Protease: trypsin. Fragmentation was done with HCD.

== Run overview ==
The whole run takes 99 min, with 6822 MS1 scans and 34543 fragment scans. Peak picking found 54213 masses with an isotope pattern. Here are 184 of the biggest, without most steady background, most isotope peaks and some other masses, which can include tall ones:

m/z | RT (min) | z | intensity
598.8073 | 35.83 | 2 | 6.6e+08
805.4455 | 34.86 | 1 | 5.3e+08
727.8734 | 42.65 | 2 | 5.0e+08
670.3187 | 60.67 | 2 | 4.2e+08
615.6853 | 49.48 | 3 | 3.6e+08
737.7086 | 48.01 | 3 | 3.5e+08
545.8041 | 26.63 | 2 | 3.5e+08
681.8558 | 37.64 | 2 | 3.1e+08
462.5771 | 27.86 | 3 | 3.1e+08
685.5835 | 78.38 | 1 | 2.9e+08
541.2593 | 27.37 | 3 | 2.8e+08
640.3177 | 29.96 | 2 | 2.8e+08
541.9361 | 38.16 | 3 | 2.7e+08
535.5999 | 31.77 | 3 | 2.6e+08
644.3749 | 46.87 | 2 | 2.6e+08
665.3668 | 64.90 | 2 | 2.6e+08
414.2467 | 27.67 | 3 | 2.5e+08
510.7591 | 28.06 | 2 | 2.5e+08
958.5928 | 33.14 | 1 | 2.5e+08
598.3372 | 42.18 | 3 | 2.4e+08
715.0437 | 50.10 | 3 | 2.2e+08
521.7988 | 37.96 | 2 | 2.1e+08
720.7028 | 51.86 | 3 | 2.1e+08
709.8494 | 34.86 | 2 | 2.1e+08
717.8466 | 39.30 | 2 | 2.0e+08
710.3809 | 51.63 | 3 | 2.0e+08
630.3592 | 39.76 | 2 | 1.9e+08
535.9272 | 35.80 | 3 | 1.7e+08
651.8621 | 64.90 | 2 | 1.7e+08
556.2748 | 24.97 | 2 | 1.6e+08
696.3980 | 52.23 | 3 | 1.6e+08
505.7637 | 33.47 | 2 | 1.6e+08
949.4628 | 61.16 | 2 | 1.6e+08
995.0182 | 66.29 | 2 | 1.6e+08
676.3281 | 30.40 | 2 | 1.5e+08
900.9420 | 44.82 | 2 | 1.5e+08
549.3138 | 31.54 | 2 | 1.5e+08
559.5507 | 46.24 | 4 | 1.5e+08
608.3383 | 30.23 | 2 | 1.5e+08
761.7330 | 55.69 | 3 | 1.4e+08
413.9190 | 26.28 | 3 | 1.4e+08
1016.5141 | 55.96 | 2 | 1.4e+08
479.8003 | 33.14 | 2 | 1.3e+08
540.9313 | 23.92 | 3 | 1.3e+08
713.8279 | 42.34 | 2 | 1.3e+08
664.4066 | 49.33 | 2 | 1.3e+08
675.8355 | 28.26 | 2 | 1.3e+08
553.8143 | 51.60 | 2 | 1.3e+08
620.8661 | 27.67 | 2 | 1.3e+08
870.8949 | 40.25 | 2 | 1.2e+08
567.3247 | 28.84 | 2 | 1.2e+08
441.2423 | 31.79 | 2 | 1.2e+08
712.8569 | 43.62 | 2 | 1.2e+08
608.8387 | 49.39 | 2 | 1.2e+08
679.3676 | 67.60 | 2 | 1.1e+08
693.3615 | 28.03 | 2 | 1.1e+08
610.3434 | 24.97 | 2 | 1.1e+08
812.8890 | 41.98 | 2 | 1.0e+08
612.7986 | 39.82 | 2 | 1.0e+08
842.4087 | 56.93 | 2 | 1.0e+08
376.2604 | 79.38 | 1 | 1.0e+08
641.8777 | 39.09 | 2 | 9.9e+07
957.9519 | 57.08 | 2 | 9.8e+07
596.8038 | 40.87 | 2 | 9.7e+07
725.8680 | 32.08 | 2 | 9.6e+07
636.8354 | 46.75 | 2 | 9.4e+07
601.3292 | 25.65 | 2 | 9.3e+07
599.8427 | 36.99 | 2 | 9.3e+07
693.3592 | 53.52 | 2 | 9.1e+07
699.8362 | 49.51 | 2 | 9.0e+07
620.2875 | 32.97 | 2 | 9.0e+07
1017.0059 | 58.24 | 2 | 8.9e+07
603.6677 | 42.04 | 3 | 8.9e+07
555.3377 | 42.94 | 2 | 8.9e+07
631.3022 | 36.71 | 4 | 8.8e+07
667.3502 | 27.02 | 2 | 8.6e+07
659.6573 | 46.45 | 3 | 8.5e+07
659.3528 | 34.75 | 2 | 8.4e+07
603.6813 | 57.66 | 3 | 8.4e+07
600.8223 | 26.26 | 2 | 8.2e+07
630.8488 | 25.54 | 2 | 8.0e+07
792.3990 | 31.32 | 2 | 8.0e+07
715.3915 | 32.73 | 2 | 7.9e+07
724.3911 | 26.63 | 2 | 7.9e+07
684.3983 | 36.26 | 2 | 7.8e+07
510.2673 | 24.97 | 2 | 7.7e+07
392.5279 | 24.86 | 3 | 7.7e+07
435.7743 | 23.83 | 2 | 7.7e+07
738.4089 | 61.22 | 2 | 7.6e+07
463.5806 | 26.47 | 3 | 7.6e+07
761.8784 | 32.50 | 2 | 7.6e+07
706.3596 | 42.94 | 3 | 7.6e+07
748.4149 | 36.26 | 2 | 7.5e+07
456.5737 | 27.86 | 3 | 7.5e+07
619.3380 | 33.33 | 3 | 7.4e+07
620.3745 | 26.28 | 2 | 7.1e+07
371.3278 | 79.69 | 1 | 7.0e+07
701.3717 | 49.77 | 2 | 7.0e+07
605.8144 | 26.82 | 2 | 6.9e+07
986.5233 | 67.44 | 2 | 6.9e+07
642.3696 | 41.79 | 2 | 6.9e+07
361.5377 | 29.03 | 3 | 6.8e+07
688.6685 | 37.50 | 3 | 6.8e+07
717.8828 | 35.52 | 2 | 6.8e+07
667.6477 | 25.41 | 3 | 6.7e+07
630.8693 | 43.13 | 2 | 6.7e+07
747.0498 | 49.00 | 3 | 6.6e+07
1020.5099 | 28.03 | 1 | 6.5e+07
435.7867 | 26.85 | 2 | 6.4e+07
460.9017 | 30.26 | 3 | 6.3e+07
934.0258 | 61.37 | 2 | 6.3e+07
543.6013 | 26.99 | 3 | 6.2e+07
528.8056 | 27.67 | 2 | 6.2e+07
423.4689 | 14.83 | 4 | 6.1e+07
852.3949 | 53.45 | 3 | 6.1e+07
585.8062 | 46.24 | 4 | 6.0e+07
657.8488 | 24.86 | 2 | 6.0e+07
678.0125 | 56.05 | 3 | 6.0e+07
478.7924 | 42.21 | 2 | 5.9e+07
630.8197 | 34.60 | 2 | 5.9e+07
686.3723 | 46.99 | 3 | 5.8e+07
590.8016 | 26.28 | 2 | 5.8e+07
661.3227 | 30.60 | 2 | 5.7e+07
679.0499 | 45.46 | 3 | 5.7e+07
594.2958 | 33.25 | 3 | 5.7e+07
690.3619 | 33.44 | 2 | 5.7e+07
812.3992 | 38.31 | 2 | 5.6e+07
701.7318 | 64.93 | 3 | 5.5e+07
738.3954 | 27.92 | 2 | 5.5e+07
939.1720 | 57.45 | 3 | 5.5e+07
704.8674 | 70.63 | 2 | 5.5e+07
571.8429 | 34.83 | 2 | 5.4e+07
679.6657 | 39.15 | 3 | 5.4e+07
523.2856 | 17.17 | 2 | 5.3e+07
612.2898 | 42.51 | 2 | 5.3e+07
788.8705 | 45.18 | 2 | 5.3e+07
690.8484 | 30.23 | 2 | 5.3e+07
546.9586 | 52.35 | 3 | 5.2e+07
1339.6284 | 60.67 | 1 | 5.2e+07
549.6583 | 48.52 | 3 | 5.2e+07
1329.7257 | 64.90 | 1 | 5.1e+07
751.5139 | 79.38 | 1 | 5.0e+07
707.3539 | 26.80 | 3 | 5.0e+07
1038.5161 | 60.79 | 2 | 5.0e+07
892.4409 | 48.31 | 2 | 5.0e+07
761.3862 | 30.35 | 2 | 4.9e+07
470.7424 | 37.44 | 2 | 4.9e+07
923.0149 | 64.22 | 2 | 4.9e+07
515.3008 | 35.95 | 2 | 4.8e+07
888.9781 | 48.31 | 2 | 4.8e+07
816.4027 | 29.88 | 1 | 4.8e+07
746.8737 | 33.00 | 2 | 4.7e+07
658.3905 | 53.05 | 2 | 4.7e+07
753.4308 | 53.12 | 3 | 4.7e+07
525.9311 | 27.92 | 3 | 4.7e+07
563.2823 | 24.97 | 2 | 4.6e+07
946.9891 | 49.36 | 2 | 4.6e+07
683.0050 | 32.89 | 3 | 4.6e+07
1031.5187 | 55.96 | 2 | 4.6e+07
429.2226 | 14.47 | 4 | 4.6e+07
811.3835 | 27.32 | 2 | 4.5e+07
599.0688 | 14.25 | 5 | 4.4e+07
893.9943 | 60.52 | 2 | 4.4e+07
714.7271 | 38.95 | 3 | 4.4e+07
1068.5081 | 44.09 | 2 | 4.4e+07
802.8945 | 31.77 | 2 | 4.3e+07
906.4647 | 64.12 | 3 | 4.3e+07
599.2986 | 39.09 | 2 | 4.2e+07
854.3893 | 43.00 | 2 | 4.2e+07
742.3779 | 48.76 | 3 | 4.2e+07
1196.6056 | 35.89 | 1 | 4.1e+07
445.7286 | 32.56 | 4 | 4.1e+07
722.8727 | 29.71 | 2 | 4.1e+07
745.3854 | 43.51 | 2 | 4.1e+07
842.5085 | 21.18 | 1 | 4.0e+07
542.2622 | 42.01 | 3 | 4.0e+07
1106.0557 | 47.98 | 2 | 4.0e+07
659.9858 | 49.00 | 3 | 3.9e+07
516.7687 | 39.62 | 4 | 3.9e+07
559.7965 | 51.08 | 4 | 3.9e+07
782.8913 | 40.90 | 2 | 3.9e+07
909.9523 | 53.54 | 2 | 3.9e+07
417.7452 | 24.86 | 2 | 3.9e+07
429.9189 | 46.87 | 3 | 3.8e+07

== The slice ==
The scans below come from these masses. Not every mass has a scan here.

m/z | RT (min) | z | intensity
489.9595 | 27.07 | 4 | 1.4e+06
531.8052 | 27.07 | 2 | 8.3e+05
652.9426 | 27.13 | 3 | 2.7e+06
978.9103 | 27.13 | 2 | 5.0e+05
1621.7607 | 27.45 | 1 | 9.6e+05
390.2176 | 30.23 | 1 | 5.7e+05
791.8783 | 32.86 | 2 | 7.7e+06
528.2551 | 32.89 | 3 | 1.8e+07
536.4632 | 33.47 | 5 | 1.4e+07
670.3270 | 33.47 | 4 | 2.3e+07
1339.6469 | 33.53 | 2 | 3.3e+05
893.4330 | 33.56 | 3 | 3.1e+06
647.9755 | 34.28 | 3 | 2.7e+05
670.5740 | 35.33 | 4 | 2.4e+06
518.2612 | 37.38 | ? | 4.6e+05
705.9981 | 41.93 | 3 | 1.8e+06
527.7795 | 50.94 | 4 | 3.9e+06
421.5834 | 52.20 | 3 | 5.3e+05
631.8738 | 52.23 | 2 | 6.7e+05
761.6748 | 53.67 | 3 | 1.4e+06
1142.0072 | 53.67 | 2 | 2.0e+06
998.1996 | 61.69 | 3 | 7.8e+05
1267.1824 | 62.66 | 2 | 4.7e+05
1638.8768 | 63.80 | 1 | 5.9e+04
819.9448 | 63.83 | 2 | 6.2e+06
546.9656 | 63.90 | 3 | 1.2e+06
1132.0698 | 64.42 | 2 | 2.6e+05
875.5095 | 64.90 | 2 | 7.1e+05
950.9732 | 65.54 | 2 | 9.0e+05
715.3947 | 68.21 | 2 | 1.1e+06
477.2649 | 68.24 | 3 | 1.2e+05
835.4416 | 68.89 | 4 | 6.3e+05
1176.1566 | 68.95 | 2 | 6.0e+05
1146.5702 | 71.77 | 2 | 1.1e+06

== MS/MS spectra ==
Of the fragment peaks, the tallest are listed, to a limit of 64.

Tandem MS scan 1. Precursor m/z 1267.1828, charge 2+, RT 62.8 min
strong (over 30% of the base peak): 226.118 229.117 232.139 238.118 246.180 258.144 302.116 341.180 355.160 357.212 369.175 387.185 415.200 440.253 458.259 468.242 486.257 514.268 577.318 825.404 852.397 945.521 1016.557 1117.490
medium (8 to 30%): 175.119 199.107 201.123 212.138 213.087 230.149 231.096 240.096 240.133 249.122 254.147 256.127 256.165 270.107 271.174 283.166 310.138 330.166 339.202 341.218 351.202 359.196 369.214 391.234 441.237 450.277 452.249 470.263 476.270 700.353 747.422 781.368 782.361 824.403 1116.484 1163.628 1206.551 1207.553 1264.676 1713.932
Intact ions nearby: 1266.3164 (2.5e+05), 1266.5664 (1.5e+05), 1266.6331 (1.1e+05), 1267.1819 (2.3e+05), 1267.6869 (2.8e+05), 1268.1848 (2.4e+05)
Suggested sequence: not identified

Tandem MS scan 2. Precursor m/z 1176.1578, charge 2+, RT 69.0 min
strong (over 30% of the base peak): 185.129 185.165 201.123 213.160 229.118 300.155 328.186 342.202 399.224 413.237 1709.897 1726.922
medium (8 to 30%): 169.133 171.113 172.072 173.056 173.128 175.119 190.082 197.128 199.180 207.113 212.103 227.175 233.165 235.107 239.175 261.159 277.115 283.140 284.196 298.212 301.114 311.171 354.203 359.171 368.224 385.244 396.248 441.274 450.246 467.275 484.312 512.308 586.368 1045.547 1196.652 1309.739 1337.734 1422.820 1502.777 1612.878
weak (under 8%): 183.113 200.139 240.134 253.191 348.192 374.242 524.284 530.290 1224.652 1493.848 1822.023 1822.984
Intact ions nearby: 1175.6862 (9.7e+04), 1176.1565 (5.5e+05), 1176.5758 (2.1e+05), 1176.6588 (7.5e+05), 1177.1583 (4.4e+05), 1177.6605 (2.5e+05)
Suggested sequence: VLDLAIPVNRPGQLQSFLLSGN [0.45]; VLDLAIPVNRPGQIQSFLLSGN [0.45]
The sequence fits with Ile and with Leu.
Fragment ions under the best match:
  172.07 y2-H2O
  173.06 y2-NH3
  185.17 a2
  190.08 y2
  213.16 b2
  277.12 y3
  283.14 internal PGQ
  298.21 internal LAI
  300.16 internal DLA
  311.17 internal PVN
  328.19 b3
  342.20 internal LDL
  348.19 internal SFL
  374.24 internal FLL
  413.24 internal LDLA
  441.27 b4
  467.28 internal PVNR
  484.31 a5
  512.31 b5
  524.28 internal PGQLQ
  1709.90 y16-NH3
  1726.92 y16
  1822.98 y17-NH3

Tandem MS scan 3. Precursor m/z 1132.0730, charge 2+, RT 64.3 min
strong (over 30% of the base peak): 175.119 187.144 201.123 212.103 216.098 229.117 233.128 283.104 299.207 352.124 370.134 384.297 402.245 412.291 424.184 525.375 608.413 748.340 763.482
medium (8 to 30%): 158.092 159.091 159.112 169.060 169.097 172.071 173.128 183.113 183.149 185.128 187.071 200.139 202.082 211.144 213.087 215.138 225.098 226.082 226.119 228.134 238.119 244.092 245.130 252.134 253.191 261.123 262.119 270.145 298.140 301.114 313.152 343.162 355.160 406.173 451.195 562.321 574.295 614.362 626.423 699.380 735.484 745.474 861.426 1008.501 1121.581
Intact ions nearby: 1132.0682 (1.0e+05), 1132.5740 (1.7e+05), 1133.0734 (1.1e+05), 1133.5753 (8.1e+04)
Suggested sequence: EGNSVLSGFNVEFLAHSLNTK [0.50]; other [0.50]
Fragment ions:
  169.06 b2-H2O
  187.07 b2
  283.10 b3-H2O
  301.11 b3
  370.13 b4-H2O
  562.32 y5
  699.38 y6
  1008.50 b19++

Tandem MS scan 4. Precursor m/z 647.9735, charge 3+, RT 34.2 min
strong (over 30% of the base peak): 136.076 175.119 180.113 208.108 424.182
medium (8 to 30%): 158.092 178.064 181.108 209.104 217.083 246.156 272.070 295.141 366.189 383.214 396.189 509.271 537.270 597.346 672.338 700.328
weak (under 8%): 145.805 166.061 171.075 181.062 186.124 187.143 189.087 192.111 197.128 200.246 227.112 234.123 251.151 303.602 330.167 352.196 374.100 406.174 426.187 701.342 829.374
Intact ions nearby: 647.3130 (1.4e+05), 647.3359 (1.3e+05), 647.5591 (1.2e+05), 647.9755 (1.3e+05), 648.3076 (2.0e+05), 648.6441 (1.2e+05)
Suggested sequence: QPS(-h2o)ELYEC(cam)QLDTIHAR [0.30]; QPSELYEC(cam)QLD(-h2o)TIHAR [0.25]; QPSE(-h2o)LYEC(cam)QLDTIHAR [0.15]; QPSELYE(-h2o)C(cam)QLDTIHAR [0.15]; other [0.15]
The fragments leave the site open.
Fragment ions under the best match:
  136.08 imm(Y)
  158.09 y1-NH3
  175.12 y1
  181.11 internal HA-CO
  189.09 internal DT-CO
  192.11 y3++
  208.11 b2-H2O
  209.10 internal HA
  217.08 internal DT
  246.16 y2
  251.15 internal IH
  295.14 b3
  330.17 internal LDT
  352.20 internal TIH
  366.19 y3-NH3
  383.21 y3
  396.19 a4
  406.17 b4-H2O
  424.18 b4
  509.27 a5
  537.27 b5
  597.35 y5
  672.34 a6
  700.33 b6
  829.37 b7

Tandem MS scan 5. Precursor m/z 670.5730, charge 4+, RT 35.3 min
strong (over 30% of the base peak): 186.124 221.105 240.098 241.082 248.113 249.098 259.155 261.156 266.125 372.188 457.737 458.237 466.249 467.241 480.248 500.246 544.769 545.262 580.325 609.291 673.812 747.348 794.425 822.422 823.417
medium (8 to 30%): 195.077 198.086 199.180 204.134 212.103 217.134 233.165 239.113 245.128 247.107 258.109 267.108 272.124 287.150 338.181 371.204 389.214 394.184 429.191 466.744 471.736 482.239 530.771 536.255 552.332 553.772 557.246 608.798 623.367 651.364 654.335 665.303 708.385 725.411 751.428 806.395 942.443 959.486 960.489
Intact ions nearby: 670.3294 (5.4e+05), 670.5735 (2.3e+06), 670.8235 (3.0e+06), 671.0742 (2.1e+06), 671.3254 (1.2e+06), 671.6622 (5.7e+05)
Suggested sequence: RFYLAGNHEQ(deam)EFLQYQHQQGGK [0.90]
Fragment ions:
  186.12 y2-H2O
  204.13 y2
  261.16 y3
  287.15 b2-NH3
  371.20 y4-H2O
  372.19 y4-NH3
  389.21 y4
  394.18 internal QHQ
  429.19 internal YQH
  467.24 b3
  471.74 b8-NH3++
  480.25 b8++
  500.25 y5-NH3
  536.26 b13+++
  544.77 b9++
  552.33 a4
  557.25 internal QYQH
  580.33 b4
  609.29 b10++
  623.37 a5
  651.36 b5
  654.34 y6
  665.30 b11-NH3++
  673.81 b11++
  708.39 b6
  747.35 b12++
  822.42 b7
  959.49 b8
  960.49 b8 iso1

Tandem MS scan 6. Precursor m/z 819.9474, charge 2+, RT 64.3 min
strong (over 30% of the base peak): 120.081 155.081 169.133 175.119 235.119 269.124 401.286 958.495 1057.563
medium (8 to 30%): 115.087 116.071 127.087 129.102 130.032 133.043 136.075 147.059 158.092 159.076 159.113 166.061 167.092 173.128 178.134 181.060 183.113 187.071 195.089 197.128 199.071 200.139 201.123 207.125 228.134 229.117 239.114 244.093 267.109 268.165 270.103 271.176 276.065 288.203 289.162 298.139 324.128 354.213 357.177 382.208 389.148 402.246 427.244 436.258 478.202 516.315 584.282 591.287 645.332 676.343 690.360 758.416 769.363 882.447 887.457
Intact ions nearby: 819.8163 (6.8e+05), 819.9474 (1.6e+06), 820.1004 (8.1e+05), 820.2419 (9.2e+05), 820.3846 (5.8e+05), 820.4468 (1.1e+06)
Suggested sequence: LSPGNLVAELNEIGGR [0.99]
Fragment ions:
  158.09 y1-NH3
  173.13 a2
  175.12 y1
  183.11 b2-H2O
  201.12 b2
  228.13 internal IGG
  269.12 internal PGN
  289.16 y3
  357.18 internal ELN
  382.21 internal PGNL
  402.25 y4
  645.33 y6
  758.42 y7
  887.46 y8
  958.50 y9
  1057.56 y10

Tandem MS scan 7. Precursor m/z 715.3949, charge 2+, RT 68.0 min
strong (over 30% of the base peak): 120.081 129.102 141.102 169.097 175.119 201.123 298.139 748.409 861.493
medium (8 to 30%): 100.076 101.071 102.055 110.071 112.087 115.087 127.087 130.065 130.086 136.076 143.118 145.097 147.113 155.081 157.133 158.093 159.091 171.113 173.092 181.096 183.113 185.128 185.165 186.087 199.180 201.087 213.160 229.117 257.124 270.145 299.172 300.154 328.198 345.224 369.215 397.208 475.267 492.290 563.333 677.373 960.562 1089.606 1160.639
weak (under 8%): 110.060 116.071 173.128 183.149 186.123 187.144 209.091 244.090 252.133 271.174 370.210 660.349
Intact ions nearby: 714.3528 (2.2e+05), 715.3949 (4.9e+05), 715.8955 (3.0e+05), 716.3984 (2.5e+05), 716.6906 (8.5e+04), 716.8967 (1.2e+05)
Suggested sequence: ATPAEVLANAFGLR [0.99]
Fragment ions:
  102.06 imm(E)
  112.09 imm(R-NH3)
  120.08 imm(F)
  145.10 a2
  155.08 b2-H2O
  158.09 y1-NH3
  173.09 b2
  175.12 y1
  252.13 b3-H2O
  257.12 internal ANA
  270.15 b3
  271.17 y2-NH3
  298.14 internal PAE
  299.17 internal LAN
  300.15 internal AEV
  328.20 y3-NH3
  345.22 y3
  370.21 internal LANA
  397.21 internal PAEV
  475.27 y4-NH3
  492.29 y4
  563.33 y5
  660.35 y6-NH3
  677.37 y6
  748.41 y7
  861.49 y8
  960.56 y9
  1089.61 y10
  1160.64 y11

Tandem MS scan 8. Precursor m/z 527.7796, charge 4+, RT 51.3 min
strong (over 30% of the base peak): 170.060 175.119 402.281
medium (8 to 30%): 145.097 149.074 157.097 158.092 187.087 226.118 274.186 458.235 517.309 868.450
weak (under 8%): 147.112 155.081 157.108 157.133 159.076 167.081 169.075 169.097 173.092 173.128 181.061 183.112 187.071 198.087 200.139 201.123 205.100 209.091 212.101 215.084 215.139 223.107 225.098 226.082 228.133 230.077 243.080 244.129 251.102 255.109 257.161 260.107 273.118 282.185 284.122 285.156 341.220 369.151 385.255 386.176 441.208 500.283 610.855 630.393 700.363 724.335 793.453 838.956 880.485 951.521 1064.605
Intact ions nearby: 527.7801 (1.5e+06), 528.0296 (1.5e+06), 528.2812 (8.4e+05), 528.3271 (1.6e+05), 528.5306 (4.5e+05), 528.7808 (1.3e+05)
Suggested sequence: ATMQNLNDRLASYLDKVR [0.99]
Fragment ions:
  145.10 a2
  155.08 b2-H2O
  157.11 y1-H2O
  158.09 y1-NH3
  173.09 b2
  175.12 y1
  257.16 y2-NH3
  274.19 y2
  385.26 y3-NH3
  386.18 internal NDR
  402.28 y3
  500.28 y4-NH3
  517.31 y4
  610.86 y10++
  630.39 y5
  793.45 y6
  838.96 y14++
  880.49 y7
  951.52 y8
  1064.61 y9

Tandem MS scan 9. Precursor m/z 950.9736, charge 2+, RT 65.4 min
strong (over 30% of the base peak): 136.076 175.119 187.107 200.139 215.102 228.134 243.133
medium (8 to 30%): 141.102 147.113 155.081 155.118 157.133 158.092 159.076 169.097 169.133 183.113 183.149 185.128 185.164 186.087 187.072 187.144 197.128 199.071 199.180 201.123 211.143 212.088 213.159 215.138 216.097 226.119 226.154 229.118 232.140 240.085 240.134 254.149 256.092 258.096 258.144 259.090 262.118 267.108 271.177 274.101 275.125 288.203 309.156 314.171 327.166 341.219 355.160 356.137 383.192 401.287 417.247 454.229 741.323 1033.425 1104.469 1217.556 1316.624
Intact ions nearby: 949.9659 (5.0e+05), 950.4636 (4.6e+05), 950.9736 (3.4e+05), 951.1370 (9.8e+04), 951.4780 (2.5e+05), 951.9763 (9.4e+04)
Suggested sequence: DVVSALVLAYENHEEGR [0.99]
Fragment ions:
  136.08 imm(Y)
  158.09 y1-NH3
  175.12 y1
  187.11 a2
  215.10 b2
  232.14 y2
  240.13 internal VSA-H2O
  258.14 internal VSA
  314.17 b3
  383.19 b4-H2O
  454.23 b5-H2O
  741.32 y6
  1033.43 y8
  1104.47 y9
  1217.56 y10
  1316.62 y11

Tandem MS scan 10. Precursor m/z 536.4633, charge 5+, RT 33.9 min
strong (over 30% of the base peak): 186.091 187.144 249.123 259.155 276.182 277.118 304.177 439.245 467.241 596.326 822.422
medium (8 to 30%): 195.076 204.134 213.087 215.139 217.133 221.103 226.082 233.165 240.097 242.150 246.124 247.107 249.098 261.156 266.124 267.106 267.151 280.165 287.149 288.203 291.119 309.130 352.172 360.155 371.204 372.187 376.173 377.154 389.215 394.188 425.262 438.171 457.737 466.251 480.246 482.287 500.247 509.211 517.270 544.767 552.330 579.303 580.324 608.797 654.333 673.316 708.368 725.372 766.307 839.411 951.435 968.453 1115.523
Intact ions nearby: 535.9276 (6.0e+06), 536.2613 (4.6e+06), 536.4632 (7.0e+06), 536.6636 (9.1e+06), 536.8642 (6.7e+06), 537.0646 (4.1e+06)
Relative to scan 5, this peptide measures about 0.98 Da lighter. Recurring here: scan 5's b4, b7, b8++, b9++, y2, y3, y4 and y6. Moved by the same mass, divided by the ion's charge: that scan's b10++ to 608.80, b11++ to 673.32.
Suggested sequence: RFYLAGNHEQEFLQYQHQQGGK [0.99]
Fragment ions:
  204.13 y2
  242.15 internal LAG
  261.16 y3
  276.18 a2
  287.15 b2-NH3
  304.18 b2
  309.13 internal GNH
  371.20 y4-H2O
  372.19 y4-NH3
  389.22 y4
  438.17 internal GNHE
  439.25 a3
  467.24 b3
  480.25 b8++
  500.25 y5-NH3
  509.21 internal NHEQ
  517.27 y5
  544.77 b9++
  552.33 a4
  580.32 b4
  608.80 b10++
  654.33 y6
  673.32 b11++
  822.42 b7

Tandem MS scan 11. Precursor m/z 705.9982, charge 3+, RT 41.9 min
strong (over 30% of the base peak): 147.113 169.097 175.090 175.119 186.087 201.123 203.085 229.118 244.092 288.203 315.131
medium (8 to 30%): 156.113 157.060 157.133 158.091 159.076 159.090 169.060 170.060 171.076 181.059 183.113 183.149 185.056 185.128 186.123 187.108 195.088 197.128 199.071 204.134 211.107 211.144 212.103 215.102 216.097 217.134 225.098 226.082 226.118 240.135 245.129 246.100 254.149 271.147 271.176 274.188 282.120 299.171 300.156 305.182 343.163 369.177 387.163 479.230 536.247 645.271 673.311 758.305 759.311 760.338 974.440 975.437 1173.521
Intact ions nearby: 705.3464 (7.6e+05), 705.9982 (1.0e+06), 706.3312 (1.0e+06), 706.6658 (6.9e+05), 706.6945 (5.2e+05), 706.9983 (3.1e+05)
Suggested sequence: AMVDLANEVGADAVSHGC(pam)TGK [0.40]; other [0.60]
Fragment ions:
  147.11 y1
  175.09 a2
  186.12 y2-H2O
  187.11 y2-NH3
  203.09 b2
  204.13 y2
  244.09 internal GAD
  282.12 internal SHG
  299.17 internal LAN
  300.16 internal DLA
  305.18 y3
  315.13 internal ANE
  343.16 internal NEV
  479.23 y4
  536.25 y5
  673.31 y6
  760.34 y7
  1173.52 y12

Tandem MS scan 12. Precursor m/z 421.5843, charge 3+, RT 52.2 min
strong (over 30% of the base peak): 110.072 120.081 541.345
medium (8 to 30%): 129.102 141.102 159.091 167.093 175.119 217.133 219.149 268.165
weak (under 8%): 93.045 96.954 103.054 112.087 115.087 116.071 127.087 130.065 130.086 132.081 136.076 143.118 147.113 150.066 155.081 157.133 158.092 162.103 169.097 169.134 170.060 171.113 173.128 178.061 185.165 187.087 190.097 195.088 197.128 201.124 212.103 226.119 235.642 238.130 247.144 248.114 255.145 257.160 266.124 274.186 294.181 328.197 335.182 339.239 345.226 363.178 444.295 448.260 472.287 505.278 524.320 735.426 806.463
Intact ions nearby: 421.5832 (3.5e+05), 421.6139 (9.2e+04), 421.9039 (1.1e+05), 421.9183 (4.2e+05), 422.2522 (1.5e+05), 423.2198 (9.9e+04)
Suggested sequence: FVIPAGHPVAVR [0.99]
Fragment ions:
  110.07 imm(H)
  112.09 imm(R-NH3)
  120.08 imm(F)
  141.10 internal PA-CO
  143.12 internal VA-CO
  158.09 y1-NH3
  167.09 internal GH-CO
  169.10 internal PA
  169.13 internal PV-CO
  171.11 internal VA
  175.12 y1
  195.09 internal GH
  197.13 internal PV
  219.15 a2
  226.12 internal PAG
  247.14 b2
  257.16 y2-NH3
  266.12 internal AGH
  268.17 internal PVA
  274.19 y2
  328.20 y3-NH3
  345.23 y3
  363.18 internal PAGH
  444.30 y4
  524.32 y5-NH3
  541.35 y5
  735.43 y7
  806.46 y8

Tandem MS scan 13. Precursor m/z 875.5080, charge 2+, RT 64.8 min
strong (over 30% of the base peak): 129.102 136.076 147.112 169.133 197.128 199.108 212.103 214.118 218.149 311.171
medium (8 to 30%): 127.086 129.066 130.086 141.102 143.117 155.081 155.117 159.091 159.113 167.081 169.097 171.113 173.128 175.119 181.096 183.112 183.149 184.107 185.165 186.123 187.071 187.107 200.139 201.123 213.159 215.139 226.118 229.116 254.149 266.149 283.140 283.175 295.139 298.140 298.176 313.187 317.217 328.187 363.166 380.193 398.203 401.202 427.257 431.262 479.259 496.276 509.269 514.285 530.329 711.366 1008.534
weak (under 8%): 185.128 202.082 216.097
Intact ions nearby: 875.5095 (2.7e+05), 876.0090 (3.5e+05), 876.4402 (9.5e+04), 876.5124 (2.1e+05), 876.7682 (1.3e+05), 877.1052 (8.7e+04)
Suggested sequence: VPTPNVSVVDLVVNVAK [0.99]
Fragment ions:
  129.10 y1-H2O
  130.09 y1-NH3
  147.11 y1
  169.13 a2
  197.13 b2
  200.14 y2-H2O
  201.12 y2-NH3
  218.15 y2
  298.18 b3
  311.17 internal PNV
  313.19 internal VVN
  317.22 y3
  328.19 internal VDL
  398.20 internal PNVS
  401.20 internal SVVD
  427.26 internal VVDL
  431.26 y4
  509.27 b5
  530.33 y5
  1008.53 b10

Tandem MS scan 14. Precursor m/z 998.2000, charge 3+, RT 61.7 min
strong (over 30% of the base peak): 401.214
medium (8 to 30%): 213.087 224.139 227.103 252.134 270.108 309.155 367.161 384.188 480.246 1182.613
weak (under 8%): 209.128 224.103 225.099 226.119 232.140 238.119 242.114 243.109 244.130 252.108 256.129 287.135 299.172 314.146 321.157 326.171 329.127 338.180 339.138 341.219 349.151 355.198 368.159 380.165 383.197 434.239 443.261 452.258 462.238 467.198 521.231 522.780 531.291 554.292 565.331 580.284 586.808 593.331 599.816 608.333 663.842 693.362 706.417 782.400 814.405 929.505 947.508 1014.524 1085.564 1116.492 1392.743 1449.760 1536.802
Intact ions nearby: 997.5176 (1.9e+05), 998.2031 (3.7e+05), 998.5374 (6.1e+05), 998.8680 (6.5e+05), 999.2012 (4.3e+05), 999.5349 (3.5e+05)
Suggested sequence: K(carb)PGPDIILSHNQLSGPIPASLGQIDPER [0.20]; (carb)-KPGPDIILSHNQLSGPIPASLGQIDPER [0.20]; other [0.60]
The fragments leave the site open.
Fragment ions under the best match:
  213.09 internal PD
  224.10 internal SGP-H2O
  225.10 internal SH
  227.10 internal PE
  238.12 internal PAS-H2O
  242.11 internal SGP
  243.11 internal NQ
  252.11 internal HN
  252.13 b2-NH3
  256.13 internal PAS
  270.11 internal GPD
  287.14 y2-NH3
  299.17 internal LGQ
  309.16 b3-NH3
  326.17 b6++
  338.18 internal LSH
  355.20 internal LSGP
  367.16 internal PGPD
  380.17 internal HNQ
  383.20 y3-H2O
  384.19 y3-NH3
  401.21 y3
  467.20 internal SHNQ
  480.25 internal PGPDI
  521.23 b5-NH3
  554.29 internal PASLGQ
  593.33 internal PGPDII
  599.82 b11-NH3++
  608.33 b11++
  663.84 b12-NH3++
  814.41 y7
  947.51 b9-NH3
  1014.52 y9
  1085.56 y10
  1182.61 y11
  1392.74 y13
  1449.76 y14
  1536.80 y15

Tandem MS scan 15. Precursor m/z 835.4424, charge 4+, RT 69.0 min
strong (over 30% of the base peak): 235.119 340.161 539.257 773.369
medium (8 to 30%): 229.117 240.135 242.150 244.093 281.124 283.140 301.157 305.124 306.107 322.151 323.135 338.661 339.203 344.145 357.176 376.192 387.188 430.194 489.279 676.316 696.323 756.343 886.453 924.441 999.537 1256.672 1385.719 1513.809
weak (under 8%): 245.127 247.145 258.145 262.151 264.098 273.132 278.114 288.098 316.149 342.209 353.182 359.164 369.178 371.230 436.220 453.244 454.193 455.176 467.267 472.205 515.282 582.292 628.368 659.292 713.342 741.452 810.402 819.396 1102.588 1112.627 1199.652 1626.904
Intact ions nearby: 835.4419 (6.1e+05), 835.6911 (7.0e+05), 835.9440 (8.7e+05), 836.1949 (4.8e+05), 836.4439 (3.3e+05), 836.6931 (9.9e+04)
Suggested sequence: NPQLQDLDIFVNSVEIKEGSLLLPHYNSR [0.50]; NPQLQDLDIFVNSVEIKEGSILLPHYNSR [0.50]
The sequence fits with Ile and with Leu.
Fragment ions under the best match:
  229.12 internal DL
  235.12 internal PH
  240.14 internal KE-H2O
  242.15 internal QL
  244.09 internal QD
  245.13 y2-NH3
  247.15 internal FV
  258.15 internal KE
  262.15 y2
  278.11 internal YN
  316.15 internal SVE
  322.15 b3-H2O
  323.14 b3-NH3
  338.66 y5++
  339.20 internal PQL
  340.16 b3
  344.15 internal DLD
  357.18 internal LQD
  359.16 y3-NH3
  371.23 internal EIK
  376.19 y3
  387.19 y6++
  430.19 internal NSVE
  436.22 b4-NH3
  453.24 b4
  472.21 internal QDLD
  539.26 y4
  582.29 internal PQLQD
  659.29 y5-NH3
  676.32 y5
  696.32 b6
  756.34 y6-NH3
  773.37 y6
  886.45 y7
  924.44 b8
  999.54 y8
  1112.63 y9
  1199.65 y10
  1256.67 y11
  1385.72 y12
  1513.81 y13
  1626.90 y14

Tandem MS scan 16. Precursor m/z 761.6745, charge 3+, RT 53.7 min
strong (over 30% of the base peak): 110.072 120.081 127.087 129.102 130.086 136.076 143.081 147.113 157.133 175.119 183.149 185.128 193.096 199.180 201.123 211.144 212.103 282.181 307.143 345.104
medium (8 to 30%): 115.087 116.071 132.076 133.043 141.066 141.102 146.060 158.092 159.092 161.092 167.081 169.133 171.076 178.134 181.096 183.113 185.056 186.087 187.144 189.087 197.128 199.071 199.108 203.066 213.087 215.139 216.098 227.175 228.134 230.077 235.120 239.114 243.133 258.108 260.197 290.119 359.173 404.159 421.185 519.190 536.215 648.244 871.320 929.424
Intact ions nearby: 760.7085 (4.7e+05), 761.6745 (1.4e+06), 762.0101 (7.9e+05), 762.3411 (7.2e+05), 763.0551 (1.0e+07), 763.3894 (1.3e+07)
Suggested sequence: TSDSQEPLAIAADIGYDDNC(cam)K [0.90]
Fragment ions:
  129.10 y1-H2O
  130.09 y1-NH3
  133.04 imm(C(cam))
  136.08 imm(Y)
  147.11 y1
  161.09 a2
  171.08 b2-H2O
  189.09 b2
  258.11 internal AAD
  282.18 internal PLA
  290.12 y2-NH3
  307.14 y2
  345.10 internal DDN
  404.16 y3-NH3
  421.19 y3
  519.19 y4-NH3
  536.22 y4
  648.24 b6
  871.32 y7
  929.42 b9

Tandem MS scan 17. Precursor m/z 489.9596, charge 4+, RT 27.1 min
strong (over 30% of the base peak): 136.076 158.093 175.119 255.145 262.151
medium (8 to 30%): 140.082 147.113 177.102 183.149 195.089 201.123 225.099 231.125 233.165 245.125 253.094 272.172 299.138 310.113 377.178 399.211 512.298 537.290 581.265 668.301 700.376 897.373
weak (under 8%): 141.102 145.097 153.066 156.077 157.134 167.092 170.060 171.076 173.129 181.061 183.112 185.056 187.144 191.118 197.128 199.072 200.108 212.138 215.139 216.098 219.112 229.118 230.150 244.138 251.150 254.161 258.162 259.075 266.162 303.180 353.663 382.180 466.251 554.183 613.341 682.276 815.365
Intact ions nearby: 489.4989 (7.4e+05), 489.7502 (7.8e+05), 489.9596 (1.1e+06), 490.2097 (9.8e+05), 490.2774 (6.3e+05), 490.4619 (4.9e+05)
Suggested sequence: KHGDEDTNNMFSGFDSR [0.99]
Fragment ions:
  158.09 y1-NH3
  175.12 y1
  244.14 y2-H2O
  245.13 y2-NH3
  262.15 y2
  266.16 b2
  310.11 internal HGD
  377.18 y3
  581.27 y5
  668.30 y6
  682.28 b6
  815.37 y7
  897.37 b8

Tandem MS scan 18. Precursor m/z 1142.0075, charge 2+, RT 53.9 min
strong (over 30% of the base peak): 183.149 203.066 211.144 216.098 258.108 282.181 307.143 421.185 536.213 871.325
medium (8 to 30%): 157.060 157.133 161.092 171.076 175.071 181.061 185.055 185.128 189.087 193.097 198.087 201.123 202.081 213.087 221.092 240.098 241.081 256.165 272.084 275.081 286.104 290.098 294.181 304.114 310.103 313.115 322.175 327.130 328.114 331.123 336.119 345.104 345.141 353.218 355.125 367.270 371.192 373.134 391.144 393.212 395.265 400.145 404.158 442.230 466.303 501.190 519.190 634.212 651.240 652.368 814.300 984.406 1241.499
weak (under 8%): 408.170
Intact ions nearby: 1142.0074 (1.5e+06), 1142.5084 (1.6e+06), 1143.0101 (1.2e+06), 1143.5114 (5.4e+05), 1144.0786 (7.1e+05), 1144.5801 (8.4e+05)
Same neutral mass as scan 16, at another charge and at about the same time. Recurring here: scan 16's b2, y2, y3, y4 and y7.
Suggested sequence: TSDSQEPLAIAADIGYDDNC(cam)K [0.99]
Fragment ions:
  161.09 a2
  171.08 b2-H2O
  189.09 b2
  256.17 internal AIA
  258.11 internal AAD
  282.18 internal PLA
  286.10 b3-H2O
  290.10 internal SDS
  304.11 b3
  307.14 y2
  313.12 internal DSQ-H2O
  327.13 internal SQE-H2O
  331.12 internal DSQ
  336.12 internal GYD
  345.10 internal DDN
  345.14 internal SQE
  371.19 internal IAAD
  373.13 b4-H2O
  391.14 b4
  395.27 internal PLAI
  404.16 y3-NH3
  421.19 y3
  466.30 internal PLAIA
  501.19 b5-H2O
  519.19 y4-NH3
  536.21 y4
  634.21 y5-NH3
  651.24 y5
  814.30 y6
  871.33 y7
  984.41 y8
  1241.50 y11

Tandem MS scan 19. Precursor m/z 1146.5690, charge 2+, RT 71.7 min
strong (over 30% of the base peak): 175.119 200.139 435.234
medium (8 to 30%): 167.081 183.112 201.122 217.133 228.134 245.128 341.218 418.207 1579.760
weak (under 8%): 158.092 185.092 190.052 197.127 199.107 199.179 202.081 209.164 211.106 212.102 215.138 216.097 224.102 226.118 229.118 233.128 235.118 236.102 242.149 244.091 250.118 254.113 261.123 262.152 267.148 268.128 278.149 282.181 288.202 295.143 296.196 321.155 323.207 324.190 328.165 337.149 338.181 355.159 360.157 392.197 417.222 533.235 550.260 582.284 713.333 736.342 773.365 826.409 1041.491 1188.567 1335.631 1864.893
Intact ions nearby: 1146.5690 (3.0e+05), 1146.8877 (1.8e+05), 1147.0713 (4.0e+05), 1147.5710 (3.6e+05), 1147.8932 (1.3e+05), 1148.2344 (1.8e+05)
Suggested sequence: NLLSPSTPFFFNTLYDPYR [0.99]
Fragment ions:
  158.09 y1-NH3
  167.08 internal SP-H2O
  175.12 y1
  183.11 internal LS-H2O
  185.09 internal SP
  197.13 internal TL-H2O
  199.11 internal TP
  200.14 a2
  201.12 internal LS
  211.11 b2-NH3
  215.14 internal TL
  216.10 internal NT
  217.13 internal PF-CO
  228.13 b2
  233.13 internal PY-CO
  245.13 internal PF
  261.12 internal PY
  267.15 internal FF-CO
  295.14 internal FF
  321.16 y2-NH3
  323.21 b3-H2O
  324.19 b3-NH3
  338.18 y2
  341.22 b3
  392.20 internal PFF
  417.22 y3-H2O
  418.21 y3-NH3
  435.23 y3
  533.24 y4-NH3
  550.26 y4
  826.41 y6
  1041.49 y8
  1188.57 y9
  1335.63 y10
  1579.76 y12
  1864.89 y15

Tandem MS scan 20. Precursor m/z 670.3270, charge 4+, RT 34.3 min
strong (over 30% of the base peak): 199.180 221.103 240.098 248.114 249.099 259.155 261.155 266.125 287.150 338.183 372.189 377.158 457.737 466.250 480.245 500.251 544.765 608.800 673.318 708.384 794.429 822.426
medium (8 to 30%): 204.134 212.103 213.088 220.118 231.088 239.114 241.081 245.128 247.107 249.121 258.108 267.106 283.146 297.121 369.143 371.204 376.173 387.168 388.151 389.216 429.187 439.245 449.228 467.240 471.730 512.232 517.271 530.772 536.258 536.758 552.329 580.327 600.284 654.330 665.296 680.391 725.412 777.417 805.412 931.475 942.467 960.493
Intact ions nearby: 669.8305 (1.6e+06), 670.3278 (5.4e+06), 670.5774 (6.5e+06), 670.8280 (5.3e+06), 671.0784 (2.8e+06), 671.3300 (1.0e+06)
The same neutral mass as scan 10, in a different charge state and at about the same time. Shared peaks include that scan's b9++, b10++, b11++, y2, y3, y4, y5 and y6.
Suggested sequence: RFYLAGNHEQEFLQYQHQQGGK [0.99]
Fragment ions:
  204.13 y2
  240.10 internal EQ-H2O
  258.11 internal EQ
  261.16 y3
  266.13 internal QH
  287.15 b2-NH3
  371.20 y4-H2O
  372.19 y4-NH3
  389.22 y4
  429.19 internal YQH
  439.25 a3
  449.23 b3-H2O
  467.24 b3
  471.73 b8-NH3++
  480.25 b8++
  500.25 y5-NH3
  517.27 y5
  536.26 b9-NH3++
  536.76 b9-NH3++ iso1
  544.77 b9++
  552.33 a4
  580.33 b4
  600.28 b10-NH3++
  608.80 b10++
  654.33 y6
  673.32 b11++
  680.39 a6
  708.38 b6
  794.43 a7
  822.43 b7
  942.47 b8-NH3

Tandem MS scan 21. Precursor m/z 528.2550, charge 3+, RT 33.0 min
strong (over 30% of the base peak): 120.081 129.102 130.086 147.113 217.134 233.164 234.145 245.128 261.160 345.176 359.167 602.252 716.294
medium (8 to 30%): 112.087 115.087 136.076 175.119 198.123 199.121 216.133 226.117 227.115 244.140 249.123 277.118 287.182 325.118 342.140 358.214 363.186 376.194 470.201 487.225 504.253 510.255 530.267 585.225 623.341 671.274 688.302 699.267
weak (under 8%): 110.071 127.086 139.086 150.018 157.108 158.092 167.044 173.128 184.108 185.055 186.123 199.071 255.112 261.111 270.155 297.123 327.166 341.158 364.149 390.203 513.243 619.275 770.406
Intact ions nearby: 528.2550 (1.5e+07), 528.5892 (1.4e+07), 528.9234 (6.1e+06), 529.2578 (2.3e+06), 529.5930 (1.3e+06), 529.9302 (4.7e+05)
Suggested sequence: RSDQDNPFIFESK [0.99]
Fragment ions:
  112.09 imm(R-NH3)
  120.08 imm(F)
  129.10 y1-H2O
  130.09 y1-NH3
  147.11 y1
  216.13 y2-H2O
  217.13 internal PF-CO
  227.12 b2-NH3
  233.16 internal FI-CO
  234.15 y2
  244.14 b2
  245.13 internal PF
  249.12 internal FE-CO
  261.16 internal FI
  277.12 internal FE
  341.16 b3-H2O
  342.14 b3-NH3
  345.18 y3-H2O
  358.21 internal PFI
  359.17 b3
  363.19 y3
  364.15 internal FES
  390.20 internal IFE
  470.20 b4-NH3
  487.23 b4
  510.26 y4
  585.23 b5-NH3
  602.25 b5
  623.34 y5
  688.30 a6
  699.27 b6-NH3
  716.29 b6
  770.41 y6

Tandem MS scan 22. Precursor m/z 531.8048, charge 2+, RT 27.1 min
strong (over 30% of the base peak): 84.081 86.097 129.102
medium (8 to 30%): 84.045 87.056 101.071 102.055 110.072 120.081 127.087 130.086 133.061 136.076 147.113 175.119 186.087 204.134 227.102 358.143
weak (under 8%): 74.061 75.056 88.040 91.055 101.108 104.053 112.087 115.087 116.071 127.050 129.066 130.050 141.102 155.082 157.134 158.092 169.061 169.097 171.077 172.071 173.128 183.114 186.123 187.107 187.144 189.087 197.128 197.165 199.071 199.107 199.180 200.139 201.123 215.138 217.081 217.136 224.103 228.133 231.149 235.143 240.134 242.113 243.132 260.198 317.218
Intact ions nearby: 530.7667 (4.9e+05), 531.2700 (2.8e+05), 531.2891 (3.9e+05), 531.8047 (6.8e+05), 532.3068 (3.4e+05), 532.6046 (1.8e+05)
Suggested sequence: KFIPEMIGK [0.90]
Fragment ions:
  84.05 imm(E-H2O)
  84.08 imm(K-NH3)
  86.10 imm(L/I)
  101.11 a1
  102.06 imm(E)
  104.05 imm(M)
  120.08 imm(F)
  129.10 y1-H2O
  130.09 y1-NH3
  147.11 y1
  186.12 y2-H2O
  187.11 y2-NH3
  204.13 y2
  235.14 b4-NH3++
  317.22 y3
  358.14 internal PEM

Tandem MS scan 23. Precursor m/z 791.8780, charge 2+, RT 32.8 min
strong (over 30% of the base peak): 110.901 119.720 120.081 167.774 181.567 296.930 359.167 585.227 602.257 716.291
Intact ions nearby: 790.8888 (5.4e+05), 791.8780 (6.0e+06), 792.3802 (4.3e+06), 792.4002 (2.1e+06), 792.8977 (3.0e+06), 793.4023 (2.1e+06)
The same neutral mass as scan 21, in a different charge state and at about the same time. Recurring here: that scan's b3, b5 and b6.
Suggested sequence: RSDQDNPFIFESK [0.60]; other [0.40]
Fragment ions:
  120.08 imm(F)
  359.17 b3
  585.23 b5-NH3
  602.26 b5
  716.29 b6

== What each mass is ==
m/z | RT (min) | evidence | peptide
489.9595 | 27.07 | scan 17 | KHGDEDTNNMFSGFDSR
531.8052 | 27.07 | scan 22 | KFIPEMIGK
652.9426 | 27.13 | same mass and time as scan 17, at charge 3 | KHGDEDTNNMFSGFDSR
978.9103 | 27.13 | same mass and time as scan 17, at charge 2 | KHGDEDTNNMFSGFDSR
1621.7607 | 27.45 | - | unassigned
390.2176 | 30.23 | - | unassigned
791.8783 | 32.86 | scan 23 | RSDQDNPFIFESK (uncertain)
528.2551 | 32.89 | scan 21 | RSDQDNPFIFESK
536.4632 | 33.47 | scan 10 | RFYLAGNHEQEFLQYQHQQGGK
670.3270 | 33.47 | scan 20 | RFYLAGNHEQEFLQYQHQQGGK
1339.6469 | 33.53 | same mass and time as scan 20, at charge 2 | RFYLAGNHEQEFLQYQHQQGGK
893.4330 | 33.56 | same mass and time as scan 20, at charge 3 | RFYLAGNHEQEFLQYQHQQGGK
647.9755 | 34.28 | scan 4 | QPS(-h2o)ELYEC(cam)QLDTIHAR (site uncertain)
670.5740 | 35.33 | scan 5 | RFYLAGNHEQ(deam)EFLQYQHQQGGK
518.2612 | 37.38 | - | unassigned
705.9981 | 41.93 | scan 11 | AMVDLANEVGADAVSHGC(pam)TGK (only a guess)
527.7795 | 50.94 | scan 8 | ATMQNLNDRLASYLDKVR
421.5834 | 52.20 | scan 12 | FVIPAGHPVAVR
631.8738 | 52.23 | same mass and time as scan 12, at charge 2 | FVIPAGHPVAVR
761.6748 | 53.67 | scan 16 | TSDSQEPLAIAADIGYDDNC(cam)K
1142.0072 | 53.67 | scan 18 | TSDSQEPLAIAADIGYDDNC(cam)K
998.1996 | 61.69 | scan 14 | K(carb)PGPDIILSHNQLSGPIPASLGQIDPER (only a guess)
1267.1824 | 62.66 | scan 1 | unassigned
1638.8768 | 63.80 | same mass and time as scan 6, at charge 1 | LSPGNLVAELNEIGGR
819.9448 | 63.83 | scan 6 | LSPGNLVAELNEIGGR
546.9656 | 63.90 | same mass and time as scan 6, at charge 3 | LSPGNLVAELNEIGGR
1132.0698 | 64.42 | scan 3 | EGNSVLSGFNVEFLAHSLNTK (only a guess)
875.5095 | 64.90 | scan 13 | VPTPNVSVVDLVVNVAK
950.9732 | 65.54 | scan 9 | DVVSALVLAYENHEEGR
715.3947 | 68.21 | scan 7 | ATPAEVLANAFGLR
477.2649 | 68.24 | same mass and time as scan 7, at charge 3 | ATPAEVLANAFGLR
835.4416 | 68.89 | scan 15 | NPQLQDLDIFVNSVEIKEGSLLLPHYNSR (I or L uncertain)
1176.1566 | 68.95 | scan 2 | VLDLAIPVNRPGQLQSFLLSGN (I or L uncertain)
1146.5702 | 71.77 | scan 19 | NLLSPSTPFFFNTLYDPYR